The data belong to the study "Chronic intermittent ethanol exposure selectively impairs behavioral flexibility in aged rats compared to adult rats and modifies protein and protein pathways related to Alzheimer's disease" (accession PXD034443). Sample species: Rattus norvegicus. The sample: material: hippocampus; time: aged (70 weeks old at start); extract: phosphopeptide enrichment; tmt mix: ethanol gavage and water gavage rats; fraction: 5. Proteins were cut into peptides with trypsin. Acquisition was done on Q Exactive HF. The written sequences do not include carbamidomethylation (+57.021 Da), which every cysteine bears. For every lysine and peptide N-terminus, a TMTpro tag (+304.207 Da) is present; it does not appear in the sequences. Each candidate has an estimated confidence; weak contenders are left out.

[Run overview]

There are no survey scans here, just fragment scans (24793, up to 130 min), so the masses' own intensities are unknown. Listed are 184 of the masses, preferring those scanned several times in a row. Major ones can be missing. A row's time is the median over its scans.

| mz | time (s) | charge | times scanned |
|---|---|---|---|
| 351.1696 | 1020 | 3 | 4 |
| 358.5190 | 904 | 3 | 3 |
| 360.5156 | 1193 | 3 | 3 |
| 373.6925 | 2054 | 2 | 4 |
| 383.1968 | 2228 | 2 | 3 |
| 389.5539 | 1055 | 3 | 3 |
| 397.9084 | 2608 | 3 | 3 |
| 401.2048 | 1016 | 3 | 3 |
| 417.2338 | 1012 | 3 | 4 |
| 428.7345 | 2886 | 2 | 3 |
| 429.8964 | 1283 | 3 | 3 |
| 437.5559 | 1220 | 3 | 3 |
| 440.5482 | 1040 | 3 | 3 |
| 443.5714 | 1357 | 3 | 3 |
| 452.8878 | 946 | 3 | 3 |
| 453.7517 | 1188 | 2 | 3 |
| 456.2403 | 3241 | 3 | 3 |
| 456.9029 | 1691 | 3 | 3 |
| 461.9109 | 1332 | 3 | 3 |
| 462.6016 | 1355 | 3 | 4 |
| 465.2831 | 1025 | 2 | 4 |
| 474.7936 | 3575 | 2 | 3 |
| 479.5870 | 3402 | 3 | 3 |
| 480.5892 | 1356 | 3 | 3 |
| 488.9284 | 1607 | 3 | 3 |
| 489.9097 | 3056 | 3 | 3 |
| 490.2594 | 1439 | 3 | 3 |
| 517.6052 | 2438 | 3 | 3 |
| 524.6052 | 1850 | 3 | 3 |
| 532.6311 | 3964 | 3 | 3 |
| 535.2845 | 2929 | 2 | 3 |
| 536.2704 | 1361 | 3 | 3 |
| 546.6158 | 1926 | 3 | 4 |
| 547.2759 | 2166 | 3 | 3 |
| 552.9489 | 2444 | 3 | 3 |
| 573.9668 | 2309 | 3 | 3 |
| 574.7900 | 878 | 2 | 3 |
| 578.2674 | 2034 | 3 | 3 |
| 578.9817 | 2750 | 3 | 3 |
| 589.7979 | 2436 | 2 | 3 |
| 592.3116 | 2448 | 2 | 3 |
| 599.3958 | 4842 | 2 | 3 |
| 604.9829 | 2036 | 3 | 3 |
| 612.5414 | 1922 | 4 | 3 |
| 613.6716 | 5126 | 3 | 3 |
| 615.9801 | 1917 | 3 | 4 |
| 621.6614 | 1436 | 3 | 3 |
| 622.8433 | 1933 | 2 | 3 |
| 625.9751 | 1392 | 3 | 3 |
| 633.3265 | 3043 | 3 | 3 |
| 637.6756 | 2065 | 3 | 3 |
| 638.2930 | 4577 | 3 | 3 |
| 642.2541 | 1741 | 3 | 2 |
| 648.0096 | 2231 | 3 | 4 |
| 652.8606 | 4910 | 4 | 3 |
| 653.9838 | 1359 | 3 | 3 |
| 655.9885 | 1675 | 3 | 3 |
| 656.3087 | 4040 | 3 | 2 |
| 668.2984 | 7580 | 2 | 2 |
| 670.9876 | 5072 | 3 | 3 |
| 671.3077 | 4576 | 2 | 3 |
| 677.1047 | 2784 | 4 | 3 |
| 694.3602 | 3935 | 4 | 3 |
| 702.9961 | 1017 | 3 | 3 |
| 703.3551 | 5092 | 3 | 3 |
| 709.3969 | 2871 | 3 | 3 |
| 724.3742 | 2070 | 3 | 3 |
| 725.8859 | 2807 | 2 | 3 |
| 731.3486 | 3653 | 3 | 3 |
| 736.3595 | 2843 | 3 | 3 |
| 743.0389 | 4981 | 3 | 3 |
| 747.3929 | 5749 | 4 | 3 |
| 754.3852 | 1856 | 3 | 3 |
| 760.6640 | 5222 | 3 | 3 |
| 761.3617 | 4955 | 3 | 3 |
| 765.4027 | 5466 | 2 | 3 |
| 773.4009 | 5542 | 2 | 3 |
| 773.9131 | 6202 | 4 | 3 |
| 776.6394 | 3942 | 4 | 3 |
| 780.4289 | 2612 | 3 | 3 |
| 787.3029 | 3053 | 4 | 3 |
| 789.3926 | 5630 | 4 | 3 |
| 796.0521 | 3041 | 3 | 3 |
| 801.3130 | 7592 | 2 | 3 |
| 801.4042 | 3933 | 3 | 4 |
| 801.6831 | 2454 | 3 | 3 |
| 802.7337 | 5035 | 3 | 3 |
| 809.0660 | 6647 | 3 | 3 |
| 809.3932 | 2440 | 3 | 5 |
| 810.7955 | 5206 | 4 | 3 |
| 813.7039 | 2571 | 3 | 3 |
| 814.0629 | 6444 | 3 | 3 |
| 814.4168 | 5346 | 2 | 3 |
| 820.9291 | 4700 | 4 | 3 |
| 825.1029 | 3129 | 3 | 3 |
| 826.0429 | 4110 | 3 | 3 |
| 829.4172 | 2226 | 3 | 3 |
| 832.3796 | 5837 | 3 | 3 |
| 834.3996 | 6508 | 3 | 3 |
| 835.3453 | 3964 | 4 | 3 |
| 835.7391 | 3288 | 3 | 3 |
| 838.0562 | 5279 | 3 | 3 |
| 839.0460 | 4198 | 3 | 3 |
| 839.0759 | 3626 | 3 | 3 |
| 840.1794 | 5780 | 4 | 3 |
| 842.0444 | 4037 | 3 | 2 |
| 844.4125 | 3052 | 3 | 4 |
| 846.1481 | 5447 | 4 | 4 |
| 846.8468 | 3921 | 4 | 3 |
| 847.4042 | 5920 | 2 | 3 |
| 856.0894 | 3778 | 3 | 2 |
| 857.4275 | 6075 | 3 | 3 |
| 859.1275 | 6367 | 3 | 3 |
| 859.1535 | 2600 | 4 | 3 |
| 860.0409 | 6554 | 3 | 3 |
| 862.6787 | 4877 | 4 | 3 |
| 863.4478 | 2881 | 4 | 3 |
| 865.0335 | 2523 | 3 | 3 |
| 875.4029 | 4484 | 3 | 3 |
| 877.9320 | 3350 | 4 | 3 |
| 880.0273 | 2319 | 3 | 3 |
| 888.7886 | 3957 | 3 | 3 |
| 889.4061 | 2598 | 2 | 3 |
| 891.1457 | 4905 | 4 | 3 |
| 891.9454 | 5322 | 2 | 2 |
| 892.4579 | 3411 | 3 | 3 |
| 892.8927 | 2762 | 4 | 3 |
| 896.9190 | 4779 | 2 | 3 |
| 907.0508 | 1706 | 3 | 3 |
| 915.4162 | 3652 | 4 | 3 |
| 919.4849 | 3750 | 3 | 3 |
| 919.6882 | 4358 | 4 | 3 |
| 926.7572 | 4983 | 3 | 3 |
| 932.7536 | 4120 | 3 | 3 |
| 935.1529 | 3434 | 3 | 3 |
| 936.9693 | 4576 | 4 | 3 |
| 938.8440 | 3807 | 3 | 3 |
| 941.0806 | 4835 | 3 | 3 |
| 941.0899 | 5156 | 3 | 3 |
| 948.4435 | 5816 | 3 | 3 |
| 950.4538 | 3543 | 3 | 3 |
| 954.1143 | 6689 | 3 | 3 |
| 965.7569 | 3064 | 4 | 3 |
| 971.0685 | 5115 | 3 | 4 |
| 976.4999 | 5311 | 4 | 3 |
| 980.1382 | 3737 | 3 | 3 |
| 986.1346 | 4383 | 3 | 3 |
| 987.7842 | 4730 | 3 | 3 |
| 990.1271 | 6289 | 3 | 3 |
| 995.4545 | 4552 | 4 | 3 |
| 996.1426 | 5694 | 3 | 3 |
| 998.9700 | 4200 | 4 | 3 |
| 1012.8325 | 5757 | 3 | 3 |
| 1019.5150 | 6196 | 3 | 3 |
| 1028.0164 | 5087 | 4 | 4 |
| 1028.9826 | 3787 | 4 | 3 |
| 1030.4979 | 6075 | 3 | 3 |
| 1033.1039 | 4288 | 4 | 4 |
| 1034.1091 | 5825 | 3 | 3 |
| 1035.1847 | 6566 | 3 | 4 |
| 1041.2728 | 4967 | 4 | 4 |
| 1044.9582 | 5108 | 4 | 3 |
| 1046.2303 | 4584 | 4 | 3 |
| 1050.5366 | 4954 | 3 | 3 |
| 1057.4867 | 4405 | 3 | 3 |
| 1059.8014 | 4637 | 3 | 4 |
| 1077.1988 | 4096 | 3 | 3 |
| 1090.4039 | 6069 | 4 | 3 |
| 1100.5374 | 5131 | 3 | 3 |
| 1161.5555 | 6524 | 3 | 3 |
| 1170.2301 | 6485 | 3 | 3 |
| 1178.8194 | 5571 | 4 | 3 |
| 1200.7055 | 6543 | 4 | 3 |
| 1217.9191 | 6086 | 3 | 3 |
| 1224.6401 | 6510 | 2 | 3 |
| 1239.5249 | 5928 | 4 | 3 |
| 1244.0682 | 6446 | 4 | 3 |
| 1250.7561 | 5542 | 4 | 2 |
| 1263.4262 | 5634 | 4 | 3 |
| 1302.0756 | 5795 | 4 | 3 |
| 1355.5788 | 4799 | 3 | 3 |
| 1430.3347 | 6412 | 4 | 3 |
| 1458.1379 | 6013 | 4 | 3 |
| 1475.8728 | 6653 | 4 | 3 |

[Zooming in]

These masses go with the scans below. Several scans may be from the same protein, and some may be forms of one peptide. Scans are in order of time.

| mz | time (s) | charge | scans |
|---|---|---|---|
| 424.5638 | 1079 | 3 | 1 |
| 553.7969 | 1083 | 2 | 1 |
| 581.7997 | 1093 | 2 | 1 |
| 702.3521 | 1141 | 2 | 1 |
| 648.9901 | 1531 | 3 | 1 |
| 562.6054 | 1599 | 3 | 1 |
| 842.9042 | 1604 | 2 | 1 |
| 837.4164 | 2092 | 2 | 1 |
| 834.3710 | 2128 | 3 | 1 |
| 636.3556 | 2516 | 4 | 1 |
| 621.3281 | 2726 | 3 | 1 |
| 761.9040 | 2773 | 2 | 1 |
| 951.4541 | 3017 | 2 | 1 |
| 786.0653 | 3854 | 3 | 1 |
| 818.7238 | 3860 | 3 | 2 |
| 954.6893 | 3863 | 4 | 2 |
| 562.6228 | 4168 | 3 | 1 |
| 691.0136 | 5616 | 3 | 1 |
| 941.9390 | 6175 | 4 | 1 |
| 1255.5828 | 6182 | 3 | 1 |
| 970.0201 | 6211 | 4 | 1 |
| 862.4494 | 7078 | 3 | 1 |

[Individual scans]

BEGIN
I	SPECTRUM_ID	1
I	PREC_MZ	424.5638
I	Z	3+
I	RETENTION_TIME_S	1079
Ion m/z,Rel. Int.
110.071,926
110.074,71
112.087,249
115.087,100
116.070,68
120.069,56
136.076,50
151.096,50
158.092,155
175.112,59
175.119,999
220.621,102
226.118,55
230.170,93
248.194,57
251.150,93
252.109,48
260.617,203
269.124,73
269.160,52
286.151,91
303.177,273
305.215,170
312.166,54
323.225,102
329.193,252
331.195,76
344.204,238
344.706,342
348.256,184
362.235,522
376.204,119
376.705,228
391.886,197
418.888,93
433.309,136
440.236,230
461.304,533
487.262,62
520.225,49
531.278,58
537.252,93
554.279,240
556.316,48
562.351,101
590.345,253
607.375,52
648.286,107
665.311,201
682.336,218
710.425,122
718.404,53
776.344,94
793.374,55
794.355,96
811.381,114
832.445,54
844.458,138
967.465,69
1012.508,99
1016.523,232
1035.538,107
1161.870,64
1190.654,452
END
Potential peptides: {"GVEQNHQR": "confident, 99%"}
Protein: Protein sel-1 homolog 1 (Sel1l, Q80Z70)
Explained peaks:
  175.12 y1
  303.18 y2
  440.24 y3
  220.62 y3++
  554.28 y4
  682.34 y5
  811.38 y6
  362.24 b1
  461.30 b2
  590.35 b3
  718.40 b4
  832.45 b5
  158.09 y1-NH3
  286.15 y2-NH3
  537.25 y4-NH3
  665.31 y5-NH3
  793.37 y6-H2O
  794.36 y6-NH3
  433.31 a2
  562.35 a3
  418.89 p-NH3+++
  252.11 int. NH
  110.07 immonium H
  112.09 immonium R-NH3
  305.22 whole tag

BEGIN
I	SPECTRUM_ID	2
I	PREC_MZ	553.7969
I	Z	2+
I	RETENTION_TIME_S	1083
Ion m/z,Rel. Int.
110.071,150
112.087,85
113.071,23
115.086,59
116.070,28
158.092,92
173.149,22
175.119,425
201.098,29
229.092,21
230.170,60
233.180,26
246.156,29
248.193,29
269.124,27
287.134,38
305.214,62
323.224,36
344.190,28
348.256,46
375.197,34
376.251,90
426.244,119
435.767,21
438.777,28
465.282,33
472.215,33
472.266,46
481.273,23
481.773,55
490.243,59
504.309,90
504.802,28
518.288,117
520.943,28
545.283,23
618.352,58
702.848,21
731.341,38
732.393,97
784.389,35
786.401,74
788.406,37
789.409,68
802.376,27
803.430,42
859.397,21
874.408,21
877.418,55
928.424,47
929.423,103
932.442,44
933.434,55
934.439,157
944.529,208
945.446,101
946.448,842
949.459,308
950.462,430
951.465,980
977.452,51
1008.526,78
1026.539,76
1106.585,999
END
Potential peptides: {"AQNNAER": "confident, 99%"}
Protein: Small ribosomal subunit protein mS39 (Ptcd3, A0A8I6ANU2)
Explained peaks:
  175.12 y1
  375.20 y3
  731.34 y6
  376.25 b1
  504.31 b2
  618.35 b3
  732.39 b4
  803.43 b5
  158.09 y1-NH3
  287.13 y2-NH3
  472.22 y4-NH3
  786.40 b5-NH3
  348.26 a1
  545.28 p-NH3++
  1106.59 p
  112.09 immonium R-NH3
  305.21 whole tag

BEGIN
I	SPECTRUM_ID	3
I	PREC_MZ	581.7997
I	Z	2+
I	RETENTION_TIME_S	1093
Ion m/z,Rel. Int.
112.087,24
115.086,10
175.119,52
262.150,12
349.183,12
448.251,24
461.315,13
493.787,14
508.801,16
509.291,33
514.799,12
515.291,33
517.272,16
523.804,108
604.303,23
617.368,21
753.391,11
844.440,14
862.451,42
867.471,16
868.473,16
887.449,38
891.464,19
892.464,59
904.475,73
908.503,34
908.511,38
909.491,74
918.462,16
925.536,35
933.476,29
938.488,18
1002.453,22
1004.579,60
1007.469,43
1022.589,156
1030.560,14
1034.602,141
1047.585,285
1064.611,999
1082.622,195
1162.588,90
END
Potential peptides: {"RSS(ph)VSSR": "likely, 75%", "RS(ph)SVSSR": "unlikely, 15%"}
These differ only in where the modification sits.
Protein: Nuclear pore complex protein Nup133 (Nup133, D3Z8B2)
Explained peaks (best match):
  175.12 y1
  262.15 y2
  349.18 y3
  448.25 y4
  461.32 b1
  517.27 y5-H3PO4
  604.30 y6-H3PO4
  617.37 b3-H3PO4
  1162.59 p
  112.09 immonium R-NH3

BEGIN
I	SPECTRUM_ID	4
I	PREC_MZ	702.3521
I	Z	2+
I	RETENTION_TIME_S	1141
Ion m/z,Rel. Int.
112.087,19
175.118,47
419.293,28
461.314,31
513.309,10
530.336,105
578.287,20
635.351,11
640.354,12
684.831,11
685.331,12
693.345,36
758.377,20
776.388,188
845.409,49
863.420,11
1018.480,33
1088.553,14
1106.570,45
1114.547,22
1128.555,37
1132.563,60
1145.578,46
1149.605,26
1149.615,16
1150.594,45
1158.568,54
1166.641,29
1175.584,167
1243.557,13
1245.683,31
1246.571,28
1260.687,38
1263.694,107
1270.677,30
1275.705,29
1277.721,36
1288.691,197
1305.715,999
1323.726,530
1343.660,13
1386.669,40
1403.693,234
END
Potential peptides: {"RS(ph)PTGSTASR": "probable, 90%"}
Protein: Cytoplasmic linker associated protein 1 (Clasp1, F1LNQ9)
Explained peaks:
  175.12 y1
  578.29 y6
  776.39 y8
  461.31 b1
  758.38 y8-H2O
  845.41 y9-H3PO4
  530.34 b2-H3PO4
  693.35 p-H2O++
  1403.69 p
  112.09 immonium R-NH3

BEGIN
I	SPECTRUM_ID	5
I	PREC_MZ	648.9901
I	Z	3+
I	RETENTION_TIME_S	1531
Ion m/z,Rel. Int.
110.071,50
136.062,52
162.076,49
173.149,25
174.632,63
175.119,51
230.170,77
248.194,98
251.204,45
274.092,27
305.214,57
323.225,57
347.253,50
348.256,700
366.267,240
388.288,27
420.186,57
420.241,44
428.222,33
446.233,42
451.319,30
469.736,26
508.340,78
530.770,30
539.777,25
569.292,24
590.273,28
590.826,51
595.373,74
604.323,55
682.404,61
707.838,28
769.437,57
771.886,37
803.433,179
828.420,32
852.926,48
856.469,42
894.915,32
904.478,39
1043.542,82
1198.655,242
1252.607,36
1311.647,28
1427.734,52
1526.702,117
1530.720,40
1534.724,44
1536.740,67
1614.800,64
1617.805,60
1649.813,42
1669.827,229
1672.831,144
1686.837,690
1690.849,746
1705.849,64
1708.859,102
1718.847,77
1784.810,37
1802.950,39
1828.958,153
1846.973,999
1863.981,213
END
Potential peptides: {"N(deam)RT(ph)GSTSSSSSGK": "probable, 85%", "another sequence or form": "unlikely, 15%"}
Protein: Echinoderm microtubule-associated protein-like 1 (Eml1, Q4V8C3)
Explained peaks:
  451.32 y1
  508.34 y2
  595.37 y3
  682.40 y4
  769.44 y5
  856.47 y6
  420.24 b1
  1427.73 y12-H3PO4
  803.43 b5-H3PO4
  904.48 b6-H3PO4
  539.78 b8-H3PO4++
  1252.61 b10-H3PO4
  305.21 whole tag

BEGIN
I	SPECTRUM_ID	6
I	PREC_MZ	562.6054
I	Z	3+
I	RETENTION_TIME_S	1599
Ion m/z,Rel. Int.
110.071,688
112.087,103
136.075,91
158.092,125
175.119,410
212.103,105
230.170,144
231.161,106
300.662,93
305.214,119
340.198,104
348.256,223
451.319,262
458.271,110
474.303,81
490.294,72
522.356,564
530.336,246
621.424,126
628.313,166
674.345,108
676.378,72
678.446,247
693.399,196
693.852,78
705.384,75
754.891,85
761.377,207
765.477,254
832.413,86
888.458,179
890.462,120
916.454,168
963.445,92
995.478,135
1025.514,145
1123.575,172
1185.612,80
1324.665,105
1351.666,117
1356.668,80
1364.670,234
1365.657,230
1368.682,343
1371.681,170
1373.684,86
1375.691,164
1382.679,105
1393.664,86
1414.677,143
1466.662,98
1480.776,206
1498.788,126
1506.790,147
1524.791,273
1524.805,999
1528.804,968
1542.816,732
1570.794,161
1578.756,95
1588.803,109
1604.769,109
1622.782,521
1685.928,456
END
Potential peptides: {"GQTNNAASASASNST at M+1": "unlikely, 25%", "TGTGSMREEEER": "unlikely, 5%", "another sequence or form": "likely, 70%"}
The evidence is split between these peptides.
Protein: Glycogen synthase kinase-3 beta (Gsk3b, P18266), if the peptide is right
Explained peaks (best match):
  490.29 b2
  705.38 b4
  890.46 b6
  1364.67 b12
  305.21 whole tag

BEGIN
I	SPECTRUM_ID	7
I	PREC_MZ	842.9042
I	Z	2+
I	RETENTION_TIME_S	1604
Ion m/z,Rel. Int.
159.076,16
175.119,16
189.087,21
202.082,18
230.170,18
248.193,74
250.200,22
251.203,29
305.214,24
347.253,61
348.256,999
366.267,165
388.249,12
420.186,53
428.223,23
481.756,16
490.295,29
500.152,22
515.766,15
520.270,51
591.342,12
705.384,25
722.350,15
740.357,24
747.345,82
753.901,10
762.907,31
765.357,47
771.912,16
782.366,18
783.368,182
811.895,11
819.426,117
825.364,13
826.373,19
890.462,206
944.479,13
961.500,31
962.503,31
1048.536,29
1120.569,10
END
Potential peptides: {"GQTNNAASASASNST": "confident, 99%"}
Protein: Glycogen synthase kinase-3 beta (Gsk3b, P18266)
Explained peaks:
  490.30 b2
  591.34 b3
  705.38 b4
  819.43 b5
  890.46 b6
  961.50 b7
  1048.54 b8
  189.09 y2-H2O
  944.48 b7-NH3
  305.21 whole tag
  962.50 b7 isotope

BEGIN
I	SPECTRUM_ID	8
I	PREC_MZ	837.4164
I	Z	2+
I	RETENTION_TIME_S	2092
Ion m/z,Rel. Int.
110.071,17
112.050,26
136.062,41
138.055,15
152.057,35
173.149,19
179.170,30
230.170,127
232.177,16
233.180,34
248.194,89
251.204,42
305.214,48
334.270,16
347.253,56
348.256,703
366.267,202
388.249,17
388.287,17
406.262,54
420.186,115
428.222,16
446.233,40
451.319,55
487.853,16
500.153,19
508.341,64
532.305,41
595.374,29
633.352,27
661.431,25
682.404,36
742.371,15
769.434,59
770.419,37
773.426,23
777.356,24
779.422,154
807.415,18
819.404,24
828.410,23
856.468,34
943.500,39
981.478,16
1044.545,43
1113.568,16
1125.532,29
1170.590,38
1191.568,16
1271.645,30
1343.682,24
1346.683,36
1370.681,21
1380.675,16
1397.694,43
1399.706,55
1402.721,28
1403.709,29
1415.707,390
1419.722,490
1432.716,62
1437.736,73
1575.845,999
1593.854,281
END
Against scan 5, this peptide measures about 271.13 Da lighter. Recurring here: that scan's y1, y2, y3, y4, y5 and y6.
Potential peptides: {"TGS(ph)TSSSSSGK": "probable, 90%"}
Protein: Echinoderm microtubule-associated protein-like 1 (Eml1, Q4V8C3)
Explained peaks:
  451.32 y1
  508.34 y2
  595.37 y3
  682.40 y4
  769.43 y5
  856.47 y6
  943.50 y7
  1044.55 y8
  406.26 b1
  1113.57 y9-H3PO4
  1170.59 y10-H3PO4
  532.31 b3-H3PO4
  633.35 b4-H3PO4
  807.42 b6-H3PO4
  981.48 b8-H3PO4
  1125.53 b10-H3PO4
  828.41 p-H2O++
  305.21 whole tag

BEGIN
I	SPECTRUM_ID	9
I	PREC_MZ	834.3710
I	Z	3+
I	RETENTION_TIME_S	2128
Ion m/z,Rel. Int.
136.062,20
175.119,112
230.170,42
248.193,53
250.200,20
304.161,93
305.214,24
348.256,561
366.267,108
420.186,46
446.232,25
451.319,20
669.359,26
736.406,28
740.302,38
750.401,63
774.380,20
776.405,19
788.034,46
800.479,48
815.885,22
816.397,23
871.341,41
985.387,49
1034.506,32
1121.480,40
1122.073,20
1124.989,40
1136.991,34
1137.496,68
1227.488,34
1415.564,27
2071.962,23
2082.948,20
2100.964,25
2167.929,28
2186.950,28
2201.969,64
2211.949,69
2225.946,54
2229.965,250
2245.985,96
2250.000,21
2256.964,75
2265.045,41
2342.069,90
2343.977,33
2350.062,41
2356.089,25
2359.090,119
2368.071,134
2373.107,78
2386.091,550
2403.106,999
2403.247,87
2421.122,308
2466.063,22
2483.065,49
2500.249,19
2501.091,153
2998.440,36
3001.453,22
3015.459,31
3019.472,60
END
Potential peptides: {"RRNS(ph)TSSTNQNMFCEER": "possible, 55%", "RRNSTS(ph)STNQNMFCEER": "unlikely, 25%", "RRNST(ph)SSTNQNMFCEER": "unlikely, 5%", "another sequence or form": "unlikely, 15%"}
These differ only in where the modification sits.
Protein: GATOR1 complex protein DEPDC5 (Depdc5, A0A8I5YBC5)
Explained peaks (best match):
  175.12 y1
  304.16 y2
  740.30 y5
  871.34 y6
  985.39 y7
  1227.49 y9
  1415.56 y11
  815.89 b11++
  800.48 b4-H3PO4
  2501.09 p
  305.21 whole tag

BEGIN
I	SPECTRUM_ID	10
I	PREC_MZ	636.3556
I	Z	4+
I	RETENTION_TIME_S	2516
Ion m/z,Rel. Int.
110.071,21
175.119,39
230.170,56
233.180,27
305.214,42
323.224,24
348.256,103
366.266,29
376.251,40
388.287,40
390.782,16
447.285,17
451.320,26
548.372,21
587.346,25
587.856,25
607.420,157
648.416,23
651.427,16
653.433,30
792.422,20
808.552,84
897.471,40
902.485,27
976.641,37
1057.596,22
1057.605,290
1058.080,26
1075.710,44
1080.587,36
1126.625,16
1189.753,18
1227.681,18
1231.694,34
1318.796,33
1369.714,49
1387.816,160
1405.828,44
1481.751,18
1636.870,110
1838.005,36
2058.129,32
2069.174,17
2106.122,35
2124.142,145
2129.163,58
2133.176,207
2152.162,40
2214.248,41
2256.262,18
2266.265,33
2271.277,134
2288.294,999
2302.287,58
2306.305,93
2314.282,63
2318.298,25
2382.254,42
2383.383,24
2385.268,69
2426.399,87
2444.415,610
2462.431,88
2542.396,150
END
Potential peptides: {"AKPAVGGES(ph)PHTDKR": "confident, 99%"}
Protein: Intraflagellar transport protein 56 (Ift56, Q5U2N8)
Explained peaks:
  175.12 y1
  607.42 y2
  1057.61 y6
  376.25 b1
  808.55 b2
  976.64 b4
  1075.71 b5
  1189.75 b7
  1318.80 b8
  1126.63 y7-H3PO4
  1369.71 y10-H3PO4
  1636.87 y13-H3PO4
  2069.17 y14-H3PO4
  1387.82 b9-H3PO4
  1838.01 b13-H3PO4
  348.26 a1
  2542.40 p
  110.07 immonium H
  305.21 whole tag

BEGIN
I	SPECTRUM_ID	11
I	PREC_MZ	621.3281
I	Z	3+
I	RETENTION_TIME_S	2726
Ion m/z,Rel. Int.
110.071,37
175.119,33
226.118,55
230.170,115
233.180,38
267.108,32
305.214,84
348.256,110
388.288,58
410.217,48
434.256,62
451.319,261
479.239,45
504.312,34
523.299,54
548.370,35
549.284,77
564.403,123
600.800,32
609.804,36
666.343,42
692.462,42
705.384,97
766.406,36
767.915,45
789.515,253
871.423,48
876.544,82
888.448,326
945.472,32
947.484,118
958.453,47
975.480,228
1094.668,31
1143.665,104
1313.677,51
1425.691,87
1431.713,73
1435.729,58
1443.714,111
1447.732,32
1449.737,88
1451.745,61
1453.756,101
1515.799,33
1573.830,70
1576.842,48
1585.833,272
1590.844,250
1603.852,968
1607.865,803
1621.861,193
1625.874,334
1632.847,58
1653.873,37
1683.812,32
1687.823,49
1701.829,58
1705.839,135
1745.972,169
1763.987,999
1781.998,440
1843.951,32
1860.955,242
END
Potential peptides: {"EDRNS(ph)SPQIK": "likely, 80%", "EDRNSS(ph)PQIK": "unlikely, 15%"}
These differ only in where the modification sits.
Protein: Transient receptor potential cation channel subfamily V member 2 (Trpv2, Q9WUD2)
Explained peaks (best match):
  451.32 y1
  564.40 y2
  692.46 y3
  789.52 y4
  876.54 y5
  1313.68 y8
  434.26 b1
  549.28 b2
  705.38 b3
  410.22 b4++
  888.45 b5-H3PO4
  975.48 b6-H3PO4
  600.80 b8-H3PO4++
  305.21 whole tag

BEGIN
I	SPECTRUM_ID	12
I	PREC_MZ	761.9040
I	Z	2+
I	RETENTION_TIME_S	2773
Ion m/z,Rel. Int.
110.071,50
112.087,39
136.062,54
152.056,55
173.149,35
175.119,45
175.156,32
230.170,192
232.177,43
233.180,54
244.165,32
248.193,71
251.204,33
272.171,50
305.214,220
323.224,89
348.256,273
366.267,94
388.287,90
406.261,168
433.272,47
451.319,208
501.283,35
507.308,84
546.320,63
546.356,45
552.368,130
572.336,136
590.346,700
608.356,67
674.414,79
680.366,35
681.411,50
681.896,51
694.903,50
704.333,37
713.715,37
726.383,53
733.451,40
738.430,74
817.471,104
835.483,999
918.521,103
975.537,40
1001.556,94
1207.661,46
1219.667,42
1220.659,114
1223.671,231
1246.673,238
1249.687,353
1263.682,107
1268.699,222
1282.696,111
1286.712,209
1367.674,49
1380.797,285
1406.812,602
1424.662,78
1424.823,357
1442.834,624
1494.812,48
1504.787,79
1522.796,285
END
Potential peptides: {"TTT(ph)PGETK": "confident, 99%"}
Protein: Armadillo repeat-containing protein 1 (Armc1, A0A9K3Y717)
Explained peaks:
  451.32 y1
  552.37 y2
  681.41 y3
  738.43 y4
  835.48 y5
  406.26 b1
  507.31 b2
  817.47 y5-H2O
  918.52 y6-H3PO4
  590.35 b3-H3PO4
  1522.80 p
  305.21 whole tag

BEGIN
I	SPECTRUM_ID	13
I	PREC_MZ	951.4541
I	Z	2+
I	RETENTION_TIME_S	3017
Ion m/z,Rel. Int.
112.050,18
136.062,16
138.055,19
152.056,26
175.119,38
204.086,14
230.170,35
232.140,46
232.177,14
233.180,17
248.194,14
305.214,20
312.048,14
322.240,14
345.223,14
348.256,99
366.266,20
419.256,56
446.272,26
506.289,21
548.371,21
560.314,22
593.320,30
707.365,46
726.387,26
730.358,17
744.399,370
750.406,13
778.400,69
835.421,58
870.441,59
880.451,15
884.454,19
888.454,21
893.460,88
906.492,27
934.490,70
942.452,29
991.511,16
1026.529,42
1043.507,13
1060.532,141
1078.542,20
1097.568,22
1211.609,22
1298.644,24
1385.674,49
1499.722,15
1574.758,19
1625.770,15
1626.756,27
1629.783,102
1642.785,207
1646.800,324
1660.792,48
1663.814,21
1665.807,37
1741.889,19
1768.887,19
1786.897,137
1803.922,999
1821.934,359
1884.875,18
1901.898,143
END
Potential peptides: {"NSSNAGVGS(ph)PSNTIGR": "probable, 95%"}
Protein: Cytoplasmic linker associated protein 1 (Clasp1, F1LNQ9)
Explained peaks:
  175.12 y1
  232.14 y2
  345.22 y3
  446.27 y4
  560.31 y5
  744.40 y7
  419.26 b1
  506.29 b2
  593.32 b3
  707.37 b4
  778.40 b5
  835.42 b6
  934.49 b7
  991.51 b8
  726.39 y7-H2O
  870.44 y9-H3PO4
  1026.53 y11-H3PO4
  1097.57 y12-H3PO4
  1211.61 y13-H3PO4
  1298.64 y14-H3PO4
  1385.67 y15-H3PO4
  1060.53 b9-H3PO4
  750.41 a5
  906.49 a7
  942.45 p-H2O++
  1901.90 p
  305.21 whole tag

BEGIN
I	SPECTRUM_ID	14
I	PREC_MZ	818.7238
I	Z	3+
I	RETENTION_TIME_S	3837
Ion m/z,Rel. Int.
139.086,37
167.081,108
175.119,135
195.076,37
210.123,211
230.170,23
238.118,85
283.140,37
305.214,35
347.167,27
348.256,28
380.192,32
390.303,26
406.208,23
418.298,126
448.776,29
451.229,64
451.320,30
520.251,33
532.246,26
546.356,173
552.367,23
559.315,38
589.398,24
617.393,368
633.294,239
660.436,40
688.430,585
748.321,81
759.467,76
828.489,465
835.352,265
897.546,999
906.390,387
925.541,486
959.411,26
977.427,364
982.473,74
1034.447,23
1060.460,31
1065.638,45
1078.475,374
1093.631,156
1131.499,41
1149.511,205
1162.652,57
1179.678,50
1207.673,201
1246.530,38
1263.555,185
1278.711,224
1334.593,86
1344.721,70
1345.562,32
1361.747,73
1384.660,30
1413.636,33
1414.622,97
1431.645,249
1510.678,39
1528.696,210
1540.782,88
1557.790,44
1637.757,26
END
Potential peptides: {"IQAAAS(ph)PPANATAASDTNAGDR": "confident, 99%"}
Protein: Glycogen synthase kinase-3 beta (Gsk3b, P18266)
Explained peaks:
  175.12 y1
  347.17 y3
  532.25 y5
  633.29 y6
  748.32 y7
  835.35 y8
  906.39 y9
  977.43 y10
  1078.48 y11
  1149.51 y12
  1263.56 y13
  1334.59 y14
  1431.65 y15
  1528.70 y16
  418.30 b1
  546.36 b2
  617.39 b3
  688.43 b4
  759.47 b5
  959.41 y10-H2O
  1060.46 y11-H2O
  1131.50 y12-H2O
  1246.53 y13-NH3
  1413.64 y15-H2O
  1414.62 y15-NH3
  1510.68 y16-H2O
  828.49 b6-H3PO4
  925.54 b7-H3PO4
  1093.63 b9-H3PO4
  1207.67 b10-H3PO4
  1278.71 b11-H3PO4
  390.30 a1
  589.40 a3
  660.44 a4
  283.14 int. PAN
  380.19 int. PPAN
  451.23 int. PPANA
  305.21 whole tag

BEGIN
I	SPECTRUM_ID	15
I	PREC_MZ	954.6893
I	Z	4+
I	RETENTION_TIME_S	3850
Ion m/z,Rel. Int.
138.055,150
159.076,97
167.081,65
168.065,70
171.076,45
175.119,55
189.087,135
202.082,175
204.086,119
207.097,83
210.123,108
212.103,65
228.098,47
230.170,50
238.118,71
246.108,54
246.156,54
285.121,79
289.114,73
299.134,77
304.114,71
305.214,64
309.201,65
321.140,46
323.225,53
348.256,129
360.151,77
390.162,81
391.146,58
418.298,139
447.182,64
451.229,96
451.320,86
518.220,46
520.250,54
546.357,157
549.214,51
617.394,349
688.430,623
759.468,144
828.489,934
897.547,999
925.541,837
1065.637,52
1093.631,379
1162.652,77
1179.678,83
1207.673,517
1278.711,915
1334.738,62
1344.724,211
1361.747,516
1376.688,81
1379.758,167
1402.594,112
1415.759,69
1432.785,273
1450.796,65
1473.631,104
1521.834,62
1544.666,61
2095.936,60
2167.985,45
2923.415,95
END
Relative to scan 14, this peptide measures about 1361.58 Da heavier. The peaks in common include that scan's b1, b2, b3, b4 and b5.
Potential peptides: {"IQAAAS(ph)PPANATAASDTNAGDRGQTNNAASASASNST": "probable, 90%"}
Protein: Glycogen synthase kinase-3 beta (Gsk3b, P18266)
Explained peaks:
  207.10 y2
  321.14 y3
  418.30 b1
  546.36 b2
  617.39 b3
  688.43 b4
  759.47 b5
  1376.69 b11
  189.09 y2-H2O
  304.11 y3-NH3
  390.16 y4-H2O
  391.15 y4-NH3
  549.21 y6-NH3
  828.49 b6-H3PO4
  925.54 b7-H3PO4
  1093.63 b9-H3PO4
  1207.67 b10-H3PO4
  1278.71 b11-H3PO4
  1379.76 b12-H3PO4
  1450.80 b13-H3PO4
  1521.83 b14-H3PO4
  2923.42 b28-H3PO4
  159.08 int. AS
  202.08 int. SN
  228.10 int. SAS-H2O
  246.11 int. SAS
  289.11 int. SNS
  360.15 int. SASN
  451.23 int. PPANA
  305.21 whole tag

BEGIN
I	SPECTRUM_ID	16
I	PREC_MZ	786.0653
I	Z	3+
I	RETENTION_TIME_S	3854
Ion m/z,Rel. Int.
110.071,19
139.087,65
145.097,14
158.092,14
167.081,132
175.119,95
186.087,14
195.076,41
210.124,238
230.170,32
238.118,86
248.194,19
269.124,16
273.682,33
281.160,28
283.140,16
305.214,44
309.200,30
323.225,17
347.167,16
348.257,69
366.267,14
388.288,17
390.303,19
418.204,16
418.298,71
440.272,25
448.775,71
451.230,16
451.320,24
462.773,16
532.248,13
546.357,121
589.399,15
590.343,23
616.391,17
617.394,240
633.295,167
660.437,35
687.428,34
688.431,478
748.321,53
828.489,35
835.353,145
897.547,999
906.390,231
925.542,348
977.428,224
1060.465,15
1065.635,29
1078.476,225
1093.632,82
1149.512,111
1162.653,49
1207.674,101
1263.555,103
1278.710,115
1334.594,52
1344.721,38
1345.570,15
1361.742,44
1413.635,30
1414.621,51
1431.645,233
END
Against scan 14, the neutral mass is about 97.98 Da lighter. The peaks in common include scan 14's y8, y9, y10, y11, y12, y13, y14 and y15.
Potential peptides: {"IQAAAS(-h2o)PPANATAASDTNAGDR": "probable, 85%", "another sequence or form": "unlikely, 15%"}
Protein: Glycogen synthase kinase-3 beta (Gsk3b, P18266)
Explained peaks:
  175.12 y1
  347.17 y3
  418.20 y4
  532.25 y5
  633.30 y6
  748.32 y7
  835.35 y8
  906.39 y9
  977.43 y10
  1078.48 y11
  1149.51 y12
  1263.56 y13
  1334.59 y14
  1431.65 y15
  418.30 b1
  546.36 b2
  617.39 b3
  688.43 b4
  828.49 b6
  925.54 b7
  1093.63 b9
  1207.67 b10
  1278.71 b11
  158.09 y1-NH3
  1060.47 y11-H2O
  1413.64 y15-H2O
  1414.62 y15-NH3
  1361.74 b12-H2O
  390.30 a1
  589.40 a3
  660.44 a4
  897.55 a7
  1065.64 a9
  139.09 int. S(-h2o)P-CO
  167.08 int. S(-h2o)P
  186.09 int. AN
  238.12 int. AS(-h2o)P
  283.14 int. PAN
  451.23 int. PPANA
  305.21 whole tag

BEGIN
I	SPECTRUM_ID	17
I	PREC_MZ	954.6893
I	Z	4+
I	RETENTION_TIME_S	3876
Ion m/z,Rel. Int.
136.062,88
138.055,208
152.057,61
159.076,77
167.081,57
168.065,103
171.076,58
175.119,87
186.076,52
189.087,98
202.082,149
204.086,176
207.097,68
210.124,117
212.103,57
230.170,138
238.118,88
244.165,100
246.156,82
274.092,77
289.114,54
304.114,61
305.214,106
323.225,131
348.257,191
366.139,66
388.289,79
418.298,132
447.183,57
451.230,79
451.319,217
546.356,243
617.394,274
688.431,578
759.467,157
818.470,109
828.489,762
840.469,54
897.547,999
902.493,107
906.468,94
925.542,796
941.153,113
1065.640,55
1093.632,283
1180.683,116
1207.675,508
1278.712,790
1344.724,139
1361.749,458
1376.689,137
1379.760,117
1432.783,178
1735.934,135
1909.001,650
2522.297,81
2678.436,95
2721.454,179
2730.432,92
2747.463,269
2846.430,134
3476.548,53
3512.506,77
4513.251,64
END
The same precursor as scan 15 and at about the same time. The peaks in common include that scan's b1, b2, b3, b4, b5, b11 and y2.
Potential peptides: {"IQAAAS(ph)PPANATAASDTNAGDRGQTNNAASASASNST": "probable, 90%"}
Protein: Glycogen synthase kinase-3 beta (Gsk3b, P18266)
Explained peaks:
  207.10 y2
  418.30 b1
  546.36 b2
  617.39 b3
  688.43 b4
  759.47 b5
  1376.69 b11
  189.09 y2-H2O
  304.11 y3-NH3
  828.49 b6-H3PO4
  925.54 b7-H3PO4
  1093.63 b9-H3PO4
  1207.68 b10-H3PO4
  1278.71 b11-H3PO4
  1379.76 b12-H3PO4
  159.08 int. AS
  202.08 int. SN
  289.11 int. SNS
  451.23 int. PPANA
  305.21 whole tag

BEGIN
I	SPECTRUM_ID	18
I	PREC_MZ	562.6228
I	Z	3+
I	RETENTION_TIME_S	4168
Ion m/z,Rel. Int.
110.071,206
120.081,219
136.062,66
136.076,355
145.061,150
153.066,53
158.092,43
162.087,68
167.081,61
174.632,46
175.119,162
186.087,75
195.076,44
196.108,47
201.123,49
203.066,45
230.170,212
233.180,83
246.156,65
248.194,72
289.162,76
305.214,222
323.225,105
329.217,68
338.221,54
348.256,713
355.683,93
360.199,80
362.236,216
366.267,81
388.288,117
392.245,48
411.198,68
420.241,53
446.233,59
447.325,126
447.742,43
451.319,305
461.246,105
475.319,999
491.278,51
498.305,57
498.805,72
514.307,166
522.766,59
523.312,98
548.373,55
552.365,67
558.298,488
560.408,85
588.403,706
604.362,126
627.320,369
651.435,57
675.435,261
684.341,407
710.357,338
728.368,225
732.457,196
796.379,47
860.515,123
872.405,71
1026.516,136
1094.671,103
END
Potential peptides: {"GLLSGQTS(ph)PTNAR": "confident, 99%"}
Protein: BLOC-1-related complex subunit 5 (Borcs5, F7EXS9)
Explained peaks:
  175.12 y1
  246.16 y2
  360.20 y3
  461.25 y4
  558.30 y5
  362.24 b1
  475.32 b2
  588.40 b3
  675.44 b4
  732.46 b5
  860.52 b6
  158.09 y1-NH3
  627.32 y6-H3PO4
  728.37 y7-H3PO4
  447.33 a2
  560.41 a3
  145.06 int. SG
  186.09 int. GQ
  201.12 int. LS
  305.21 whole tag

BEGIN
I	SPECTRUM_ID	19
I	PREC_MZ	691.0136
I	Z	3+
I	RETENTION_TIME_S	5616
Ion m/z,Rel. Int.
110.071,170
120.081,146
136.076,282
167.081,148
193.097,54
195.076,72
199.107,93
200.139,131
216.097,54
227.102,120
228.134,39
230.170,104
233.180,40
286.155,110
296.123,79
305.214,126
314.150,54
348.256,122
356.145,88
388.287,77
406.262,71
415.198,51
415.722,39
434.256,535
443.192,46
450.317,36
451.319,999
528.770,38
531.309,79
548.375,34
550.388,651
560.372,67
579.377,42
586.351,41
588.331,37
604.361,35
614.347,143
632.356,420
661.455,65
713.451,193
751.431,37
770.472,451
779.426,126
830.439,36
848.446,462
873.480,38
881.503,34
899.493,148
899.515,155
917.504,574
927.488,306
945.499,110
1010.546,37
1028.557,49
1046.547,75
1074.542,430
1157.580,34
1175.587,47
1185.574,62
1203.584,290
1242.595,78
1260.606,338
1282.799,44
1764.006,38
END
Potential peptides: {"EPTFS(ph)PEEGYVK": "confident, 99%"}
Protein: Echinoderm microtubule-associated protein-like 1 (Eml1, Q4V8C3)
Explained peaks:
  451.32 y1
  550.39 y2
  713.45 y3
  770.47 y4
  899.52 y5
  1028.56 y6
  434.26 b1
  531.31 b2
  632.36 b3
  779.43 b4
  881.50 y5-H2O
  1010.55 y6-H2O
  614.35 b3-H2O
  848.45 b5-H3PO4
  945.50 b6-H3PO4
  1074.54 b7-H3PO4
  1203.58 b8-H3PO4
  1260.61 b9-H3PO4
  406.26 a1
  604.36 a3
  751.43 a4
  199.11 int. PT
  227.10 int. PE
  356.15 int. PEE
  120.08 immonium F
  136.08 immonium Y
  305.21 whole tag

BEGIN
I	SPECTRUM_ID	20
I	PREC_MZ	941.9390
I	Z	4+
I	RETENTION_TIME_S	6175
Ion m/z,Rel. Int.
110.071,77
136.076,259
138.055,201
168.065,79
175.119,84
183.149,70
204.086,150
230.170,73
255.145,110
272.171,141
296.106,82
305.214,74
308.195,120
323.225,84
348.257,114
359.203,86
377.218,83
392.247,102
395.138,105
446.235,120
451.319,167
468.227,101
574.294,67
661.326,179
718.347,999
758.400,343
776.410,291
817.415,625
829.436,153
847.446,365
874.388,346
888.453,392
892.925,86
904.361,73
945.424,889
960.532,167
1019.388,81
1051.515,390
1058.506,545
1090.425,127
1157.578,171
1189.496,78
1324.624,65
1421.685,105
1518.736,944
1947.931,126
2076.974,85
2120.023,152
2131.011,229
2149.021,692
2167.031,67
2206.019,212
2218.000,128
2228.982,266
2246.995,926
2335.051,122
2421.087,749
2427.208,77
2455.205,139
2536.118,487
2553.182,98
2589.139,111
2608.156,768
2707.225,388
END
Potential peptides: {"SS(ph)SLDALVADSEEEGRSEPPICYAVGSQSSPR": "possible, 50%", "SSS(ph)LDALVADSEEEGRSEPPICYAVGSQSSPR": "possible, 40%", "S(ph)SSLDALVADSEEEGRSEPPICYAVGSQSSPR": "unlikely, 5%"}
These differ only in where the modification sits.
Protein: Rho guanine nucleotide exchange factor 28 (Arhgef28, P0C6P5)
Explained peaks (best match):
  175.12 y1
  272.17 y2
  359.20 y3
  446.24 y4
  574.29 y5
  661.33 y6
  718.35 y7
  817.42 y8
  888.45 y9
  1051.52 y10
  1324.62 y12
  1421.69 y13
  1518.74 y14
  1947.93 y18
  2076.97 y19
  2206.02 y20
  2335.05 y21
  2608.16 y24
  2707.23 y25
  392.25 b1
  874.39 b5
  945.42 b6
  1058.51 b7
  1157.58 b8
  2247.00 b18
  255.15 y2-NH3
  776.41 b5-H3PO4
  847.45 b6-H3PO4
  960.53 b7-H3PO4
  2149.02 b18-H3PO4
  2228.98 b18-H2O
  308.20 int. PPI
  395.14 int. CYA
  468.23 int. PPIC
  136.08 immonium Y
  305.21 whole tag

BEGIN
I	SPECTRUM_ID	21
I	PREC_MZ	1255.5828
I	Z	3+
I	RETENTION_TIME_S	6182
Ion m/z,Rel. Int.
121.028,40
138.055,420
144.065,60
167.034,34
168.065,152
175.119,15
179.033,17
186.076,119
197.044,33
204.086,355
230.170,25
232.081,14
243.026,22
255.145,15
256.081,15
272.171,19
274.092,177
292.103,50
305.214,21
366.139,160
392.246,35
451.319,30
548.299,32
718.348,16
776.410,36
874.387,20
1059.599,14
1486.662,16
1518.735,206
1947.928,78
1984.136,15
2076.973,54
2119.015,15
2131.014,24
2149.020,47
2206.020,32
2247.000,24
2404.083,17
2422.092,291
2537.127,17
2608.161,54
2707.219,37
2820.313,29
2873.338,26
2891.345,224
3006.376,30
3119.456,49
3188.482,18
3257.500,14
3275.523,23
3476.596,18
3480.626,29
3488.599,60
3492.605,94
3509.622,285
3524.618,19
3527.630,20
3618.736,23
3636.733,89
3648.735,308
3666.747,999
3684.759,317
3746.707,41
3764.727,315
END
Potential peptides: {"SSS(ph)LDALVADSEEEGRSEPPICYAVGSQSSPR": "possible, 60%", "SS(ph)SLDALVADSEEEGRSEPPICYAVGSQSSPR": "unlikely, 35%"}
These differ only in where the modification sits.
Protein: Rho guanine nucleotide exchange factor 28 (Arhgef28, P0C6P5)
Explained peaks (best match):
  175.12 y1
  272.17 y2
  718.35 y7
  1518.74 y14
  1947.93 y18
  2076.97 y19
  2206.02 y20
  2422.09 y22
  2537.13 y23
  2608.16 y24
  2707.22 y25
  2820.31 y26
  2891.35 y27
  3006.38 y28
  3119.46 y29
  392.25 b1
  874.39 b5
  2247.00 b18
  255.15 y2-NH3
  2404.08 y22-H2O
  2873.34 y27-H2O
  3188.48 y30-H3PO4
  3275.52 y31-H3PO4
  548.30 b3-H3PO4
  776.41 b5-H3PO4
  1059.60 b8-H3PO4
  2149.02 b18-H3PO4
  3764.73 p
  305.21 whole tag

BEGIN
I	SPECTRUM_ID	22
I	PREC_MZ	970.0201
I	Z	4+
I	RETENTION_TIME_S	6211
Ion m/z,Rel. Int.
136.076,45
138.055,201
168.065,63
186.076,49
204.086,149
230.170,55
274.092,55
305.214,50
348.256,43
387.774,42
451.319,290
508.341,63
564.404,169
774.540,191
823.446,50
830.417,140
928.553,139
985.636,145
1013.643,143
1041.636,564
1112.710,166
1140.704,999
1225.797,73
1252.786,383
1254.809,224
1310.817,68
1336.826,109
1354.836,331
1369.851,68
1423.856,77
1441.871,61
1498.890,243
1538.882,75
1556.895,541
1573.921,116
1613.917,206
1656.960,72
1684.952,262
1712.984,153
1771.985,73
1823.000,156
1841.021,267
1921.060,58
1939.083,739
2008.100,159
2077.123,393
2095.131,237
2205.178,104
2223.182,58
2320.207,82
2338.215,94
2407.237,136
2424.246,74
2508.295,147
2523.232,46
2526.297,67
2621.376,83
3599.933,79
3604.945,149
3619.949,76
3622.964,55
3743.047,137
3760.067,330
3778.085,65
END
Potential peptides: {"RPTPATLVLTSDQSS(ph)PEVDEDRIPNPLLK": "confident, 99%"}
Protein: Protein phosphatase 1 regulatory subunit 1A (Ppp1r1a, P19103)
Explained peaks:
  451.32 y1
  564.40 y2
  774.54 y4
  387.77 y4++
  985.64 y6
  1254.81 y8
  1369.85 y9
  1498.89 y10
  1613.92 y11
  1712.98 y12
  1939.08 y14
  2523.23 y19
  928.55 b6
  1041.64 b7
  1140.70 b8
  1354.84 b10
  1441.87 b11
  1556.90 b12
  1684.95 b13
  1771.99 b14
  1921.06 y14-H2O
  2008.10 y15-H3PO4
  2095.13 y16-H3PO4
  2223.18 y17-H3PO4
  2338.22 y18-H3PO4
  2526.30 y20-H3PO4
  1336.83 b10-H2O
  1423.86 b11-H2O
  1538.88 b12-H2O
  1841.02 b15-H3PO4
  1013.64 a7
  1112.71 a8
  1656.96 a13
  305.21 whole tag

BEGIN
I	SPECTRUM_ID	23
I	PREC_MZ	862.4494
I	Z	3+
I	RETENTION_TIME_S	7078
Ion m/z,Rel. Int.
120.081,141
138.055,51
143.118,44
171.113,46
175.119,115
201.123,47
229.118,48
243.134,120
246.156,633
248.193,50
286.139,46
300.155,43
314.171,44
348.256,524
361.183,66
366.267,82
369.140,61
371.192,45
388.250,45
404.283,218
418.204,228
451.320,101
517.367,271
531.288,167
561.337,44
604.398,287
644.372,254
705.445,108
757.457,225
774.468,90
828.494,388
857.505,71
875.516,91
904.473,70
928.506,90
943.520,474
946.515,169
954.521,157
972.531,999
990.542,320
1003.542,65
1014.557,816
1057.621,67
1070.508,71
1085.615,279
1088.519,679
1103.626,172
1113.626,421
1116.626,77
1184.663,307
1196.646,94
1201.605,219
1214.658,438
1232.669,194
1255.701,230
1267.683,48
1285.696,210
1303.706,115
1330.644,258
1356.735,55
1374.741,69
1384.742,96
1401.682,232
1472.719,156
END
Potential peptides: {"VLSTS(ph)TDLEAAVADALLLGDAR": "probable, 90%"}
Protein: Cytoplasmic linker associated protein 1 (Clasp1, F1LNQ9)
Explained peaks:
  175.12 y1
  246.16 y2
  361.18 y3
  418.20 y4
  531.29 y5
  644.37 y6
  757.46 y7
  828.49 y8
  943.52 y9
  1014.56 y10
  1113.63 y11
  1184.66 y12
  1255.70 y13
  1384.74 y14
  404.28 b1
  517.37 b2
  604.40 b3
  705.45 b4
  1088.52 b7
  1201.61 b8
  1330.64 b9
  1401.68 b10
  1472.72 b11
  774.47 b5-H3PO4
  875.52 b6-H3PO4
  990.54 b7-H3PO4
  1070.51 b7-H2O
  1103.63 b8-H3PO4
  1232.67 b9-H3PO4
  1303.71 b10-H3PO4
  1374.74 b11-H3PO4
  143.12 int. AV-CO
  171.11 int. AV
  201.12 int. LS
  229.12 int. DL
  243.13 int. LE
  286.14 int. VAD
  300.16 int. DAL
  314.17 int. LEA
  371.19 int. EAAV

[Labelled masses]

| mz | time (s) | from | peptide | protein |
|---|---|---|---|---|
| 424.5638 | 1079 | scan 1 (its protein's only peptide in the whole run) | GVEQNHQR | Sel1l (rests on one peptide) |
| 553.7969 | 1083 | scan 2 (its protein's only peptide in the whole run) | AQNNAER | Ptcd3 (rests on one peptide) |
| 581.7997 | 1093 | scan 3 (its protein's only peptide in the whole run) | RSS(ph)VSSR (site uncertain) | Nup133 (rests on one peptide) |
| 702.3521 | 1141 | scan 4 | RS(ph)PTGSTASR | Clasp1 |
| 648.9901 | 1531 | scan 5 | N(deam)RT(ph)GSTSSSSSGK | Eml1 |
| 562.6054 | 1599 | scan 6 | GQTNNAASASASNST at M+1 (only a guess) | Gsk3b, if the peptide is right |
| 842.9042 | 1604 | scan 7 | GQTNNAASASASNST | Gsk3b |
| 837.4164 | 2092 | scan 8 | TGS(ph)TSSSSSGK | Eml1 |
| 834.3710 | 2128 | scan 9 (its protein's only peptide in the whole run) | RRNS(ph)TSSTNQNMFCEER (site uncertain) | Depdc5 (rests on one peptide) |
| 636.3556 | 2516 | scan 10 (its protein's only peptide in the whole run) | AKPAVGGES(ph)PHTDKR | Ift56 (rests on one peptide) |
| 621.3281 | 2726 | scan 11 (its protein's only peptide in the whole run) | EDRNS(ph)SPQIK (site uncertain) | Trpv2 (rests on one peptide) |
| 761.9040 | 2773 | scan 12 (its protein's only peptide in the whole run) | TTT(ph)PGETK | Armc1 (rests on one peptide) |
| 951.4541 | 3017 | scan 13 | NSSNAGVGS(ph)PSNTIGR | Clasp1 |
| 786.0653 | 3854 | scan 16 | IQAAAS(-h2o)PPANATAASDTNAGDR | Gsk3b |
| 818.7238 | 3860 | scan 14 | IQAAAS(ph)PPANATAASDTNAGDR | Gsk3b |
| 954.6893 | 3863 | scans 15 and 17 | IQAAAS(ph)PPANATAASDTNAGDRGQTNNAASASASNST | Gsk3b |
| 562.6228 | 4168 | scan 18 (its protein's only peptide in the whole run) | GLLSGQTS(ph)PTNAR | Borcs5 (rests on one peptide) |
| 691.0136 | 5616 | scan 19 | EPTFS(ph)PEEGYVK | Eml1 |
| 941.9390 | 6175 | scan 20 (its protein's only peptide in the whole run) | SS(ph)SLDALVADSEEEGRSEPPICYAVGSQSSPR (site uncertain) | Arhgef28 (rests on one peptide) |
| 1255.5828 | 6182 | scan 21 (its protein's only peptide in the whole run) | SSS(ph)LDALVADSEEEGRSEPPICYAVGSQSSPR (site uncertain) | Arhgef28 (rests on one peptide) |
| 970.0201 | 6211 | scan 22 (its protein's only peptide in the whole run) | RPTPATLVLTSDQSS(ph)PEVDEDRIPNPLLK | Ppp1r1a (rests on one peptide) |
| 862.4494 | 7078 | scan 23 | VLSTS(ph)TDLEAAVADALLLGDAR | Clasp1 |

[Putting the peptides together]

- Scans 4, 13 and 23: 3 peptides of Cytoplasmic linker associated protein 1 (Clasp1, F1LNQ9). These scans cover residues 571-580, 802-823 and 1123-1138 of its 1578 residues.
- Scans 5, 8 and 19: 3 peptides of Echinoderm microtubule-associated protein-like 1 (Eml1, Q4V8C3). These scans cover residues 155-167 and 176-187 of its 814 residues.
- Scans 7, 14, 15, 16 and 17: 3 peptides of Glycogen synthase kinase-3 beta (Gsk3b, P18266). These scans cover residues 384-420 of its 420 residues. Scan 6 may belong here too.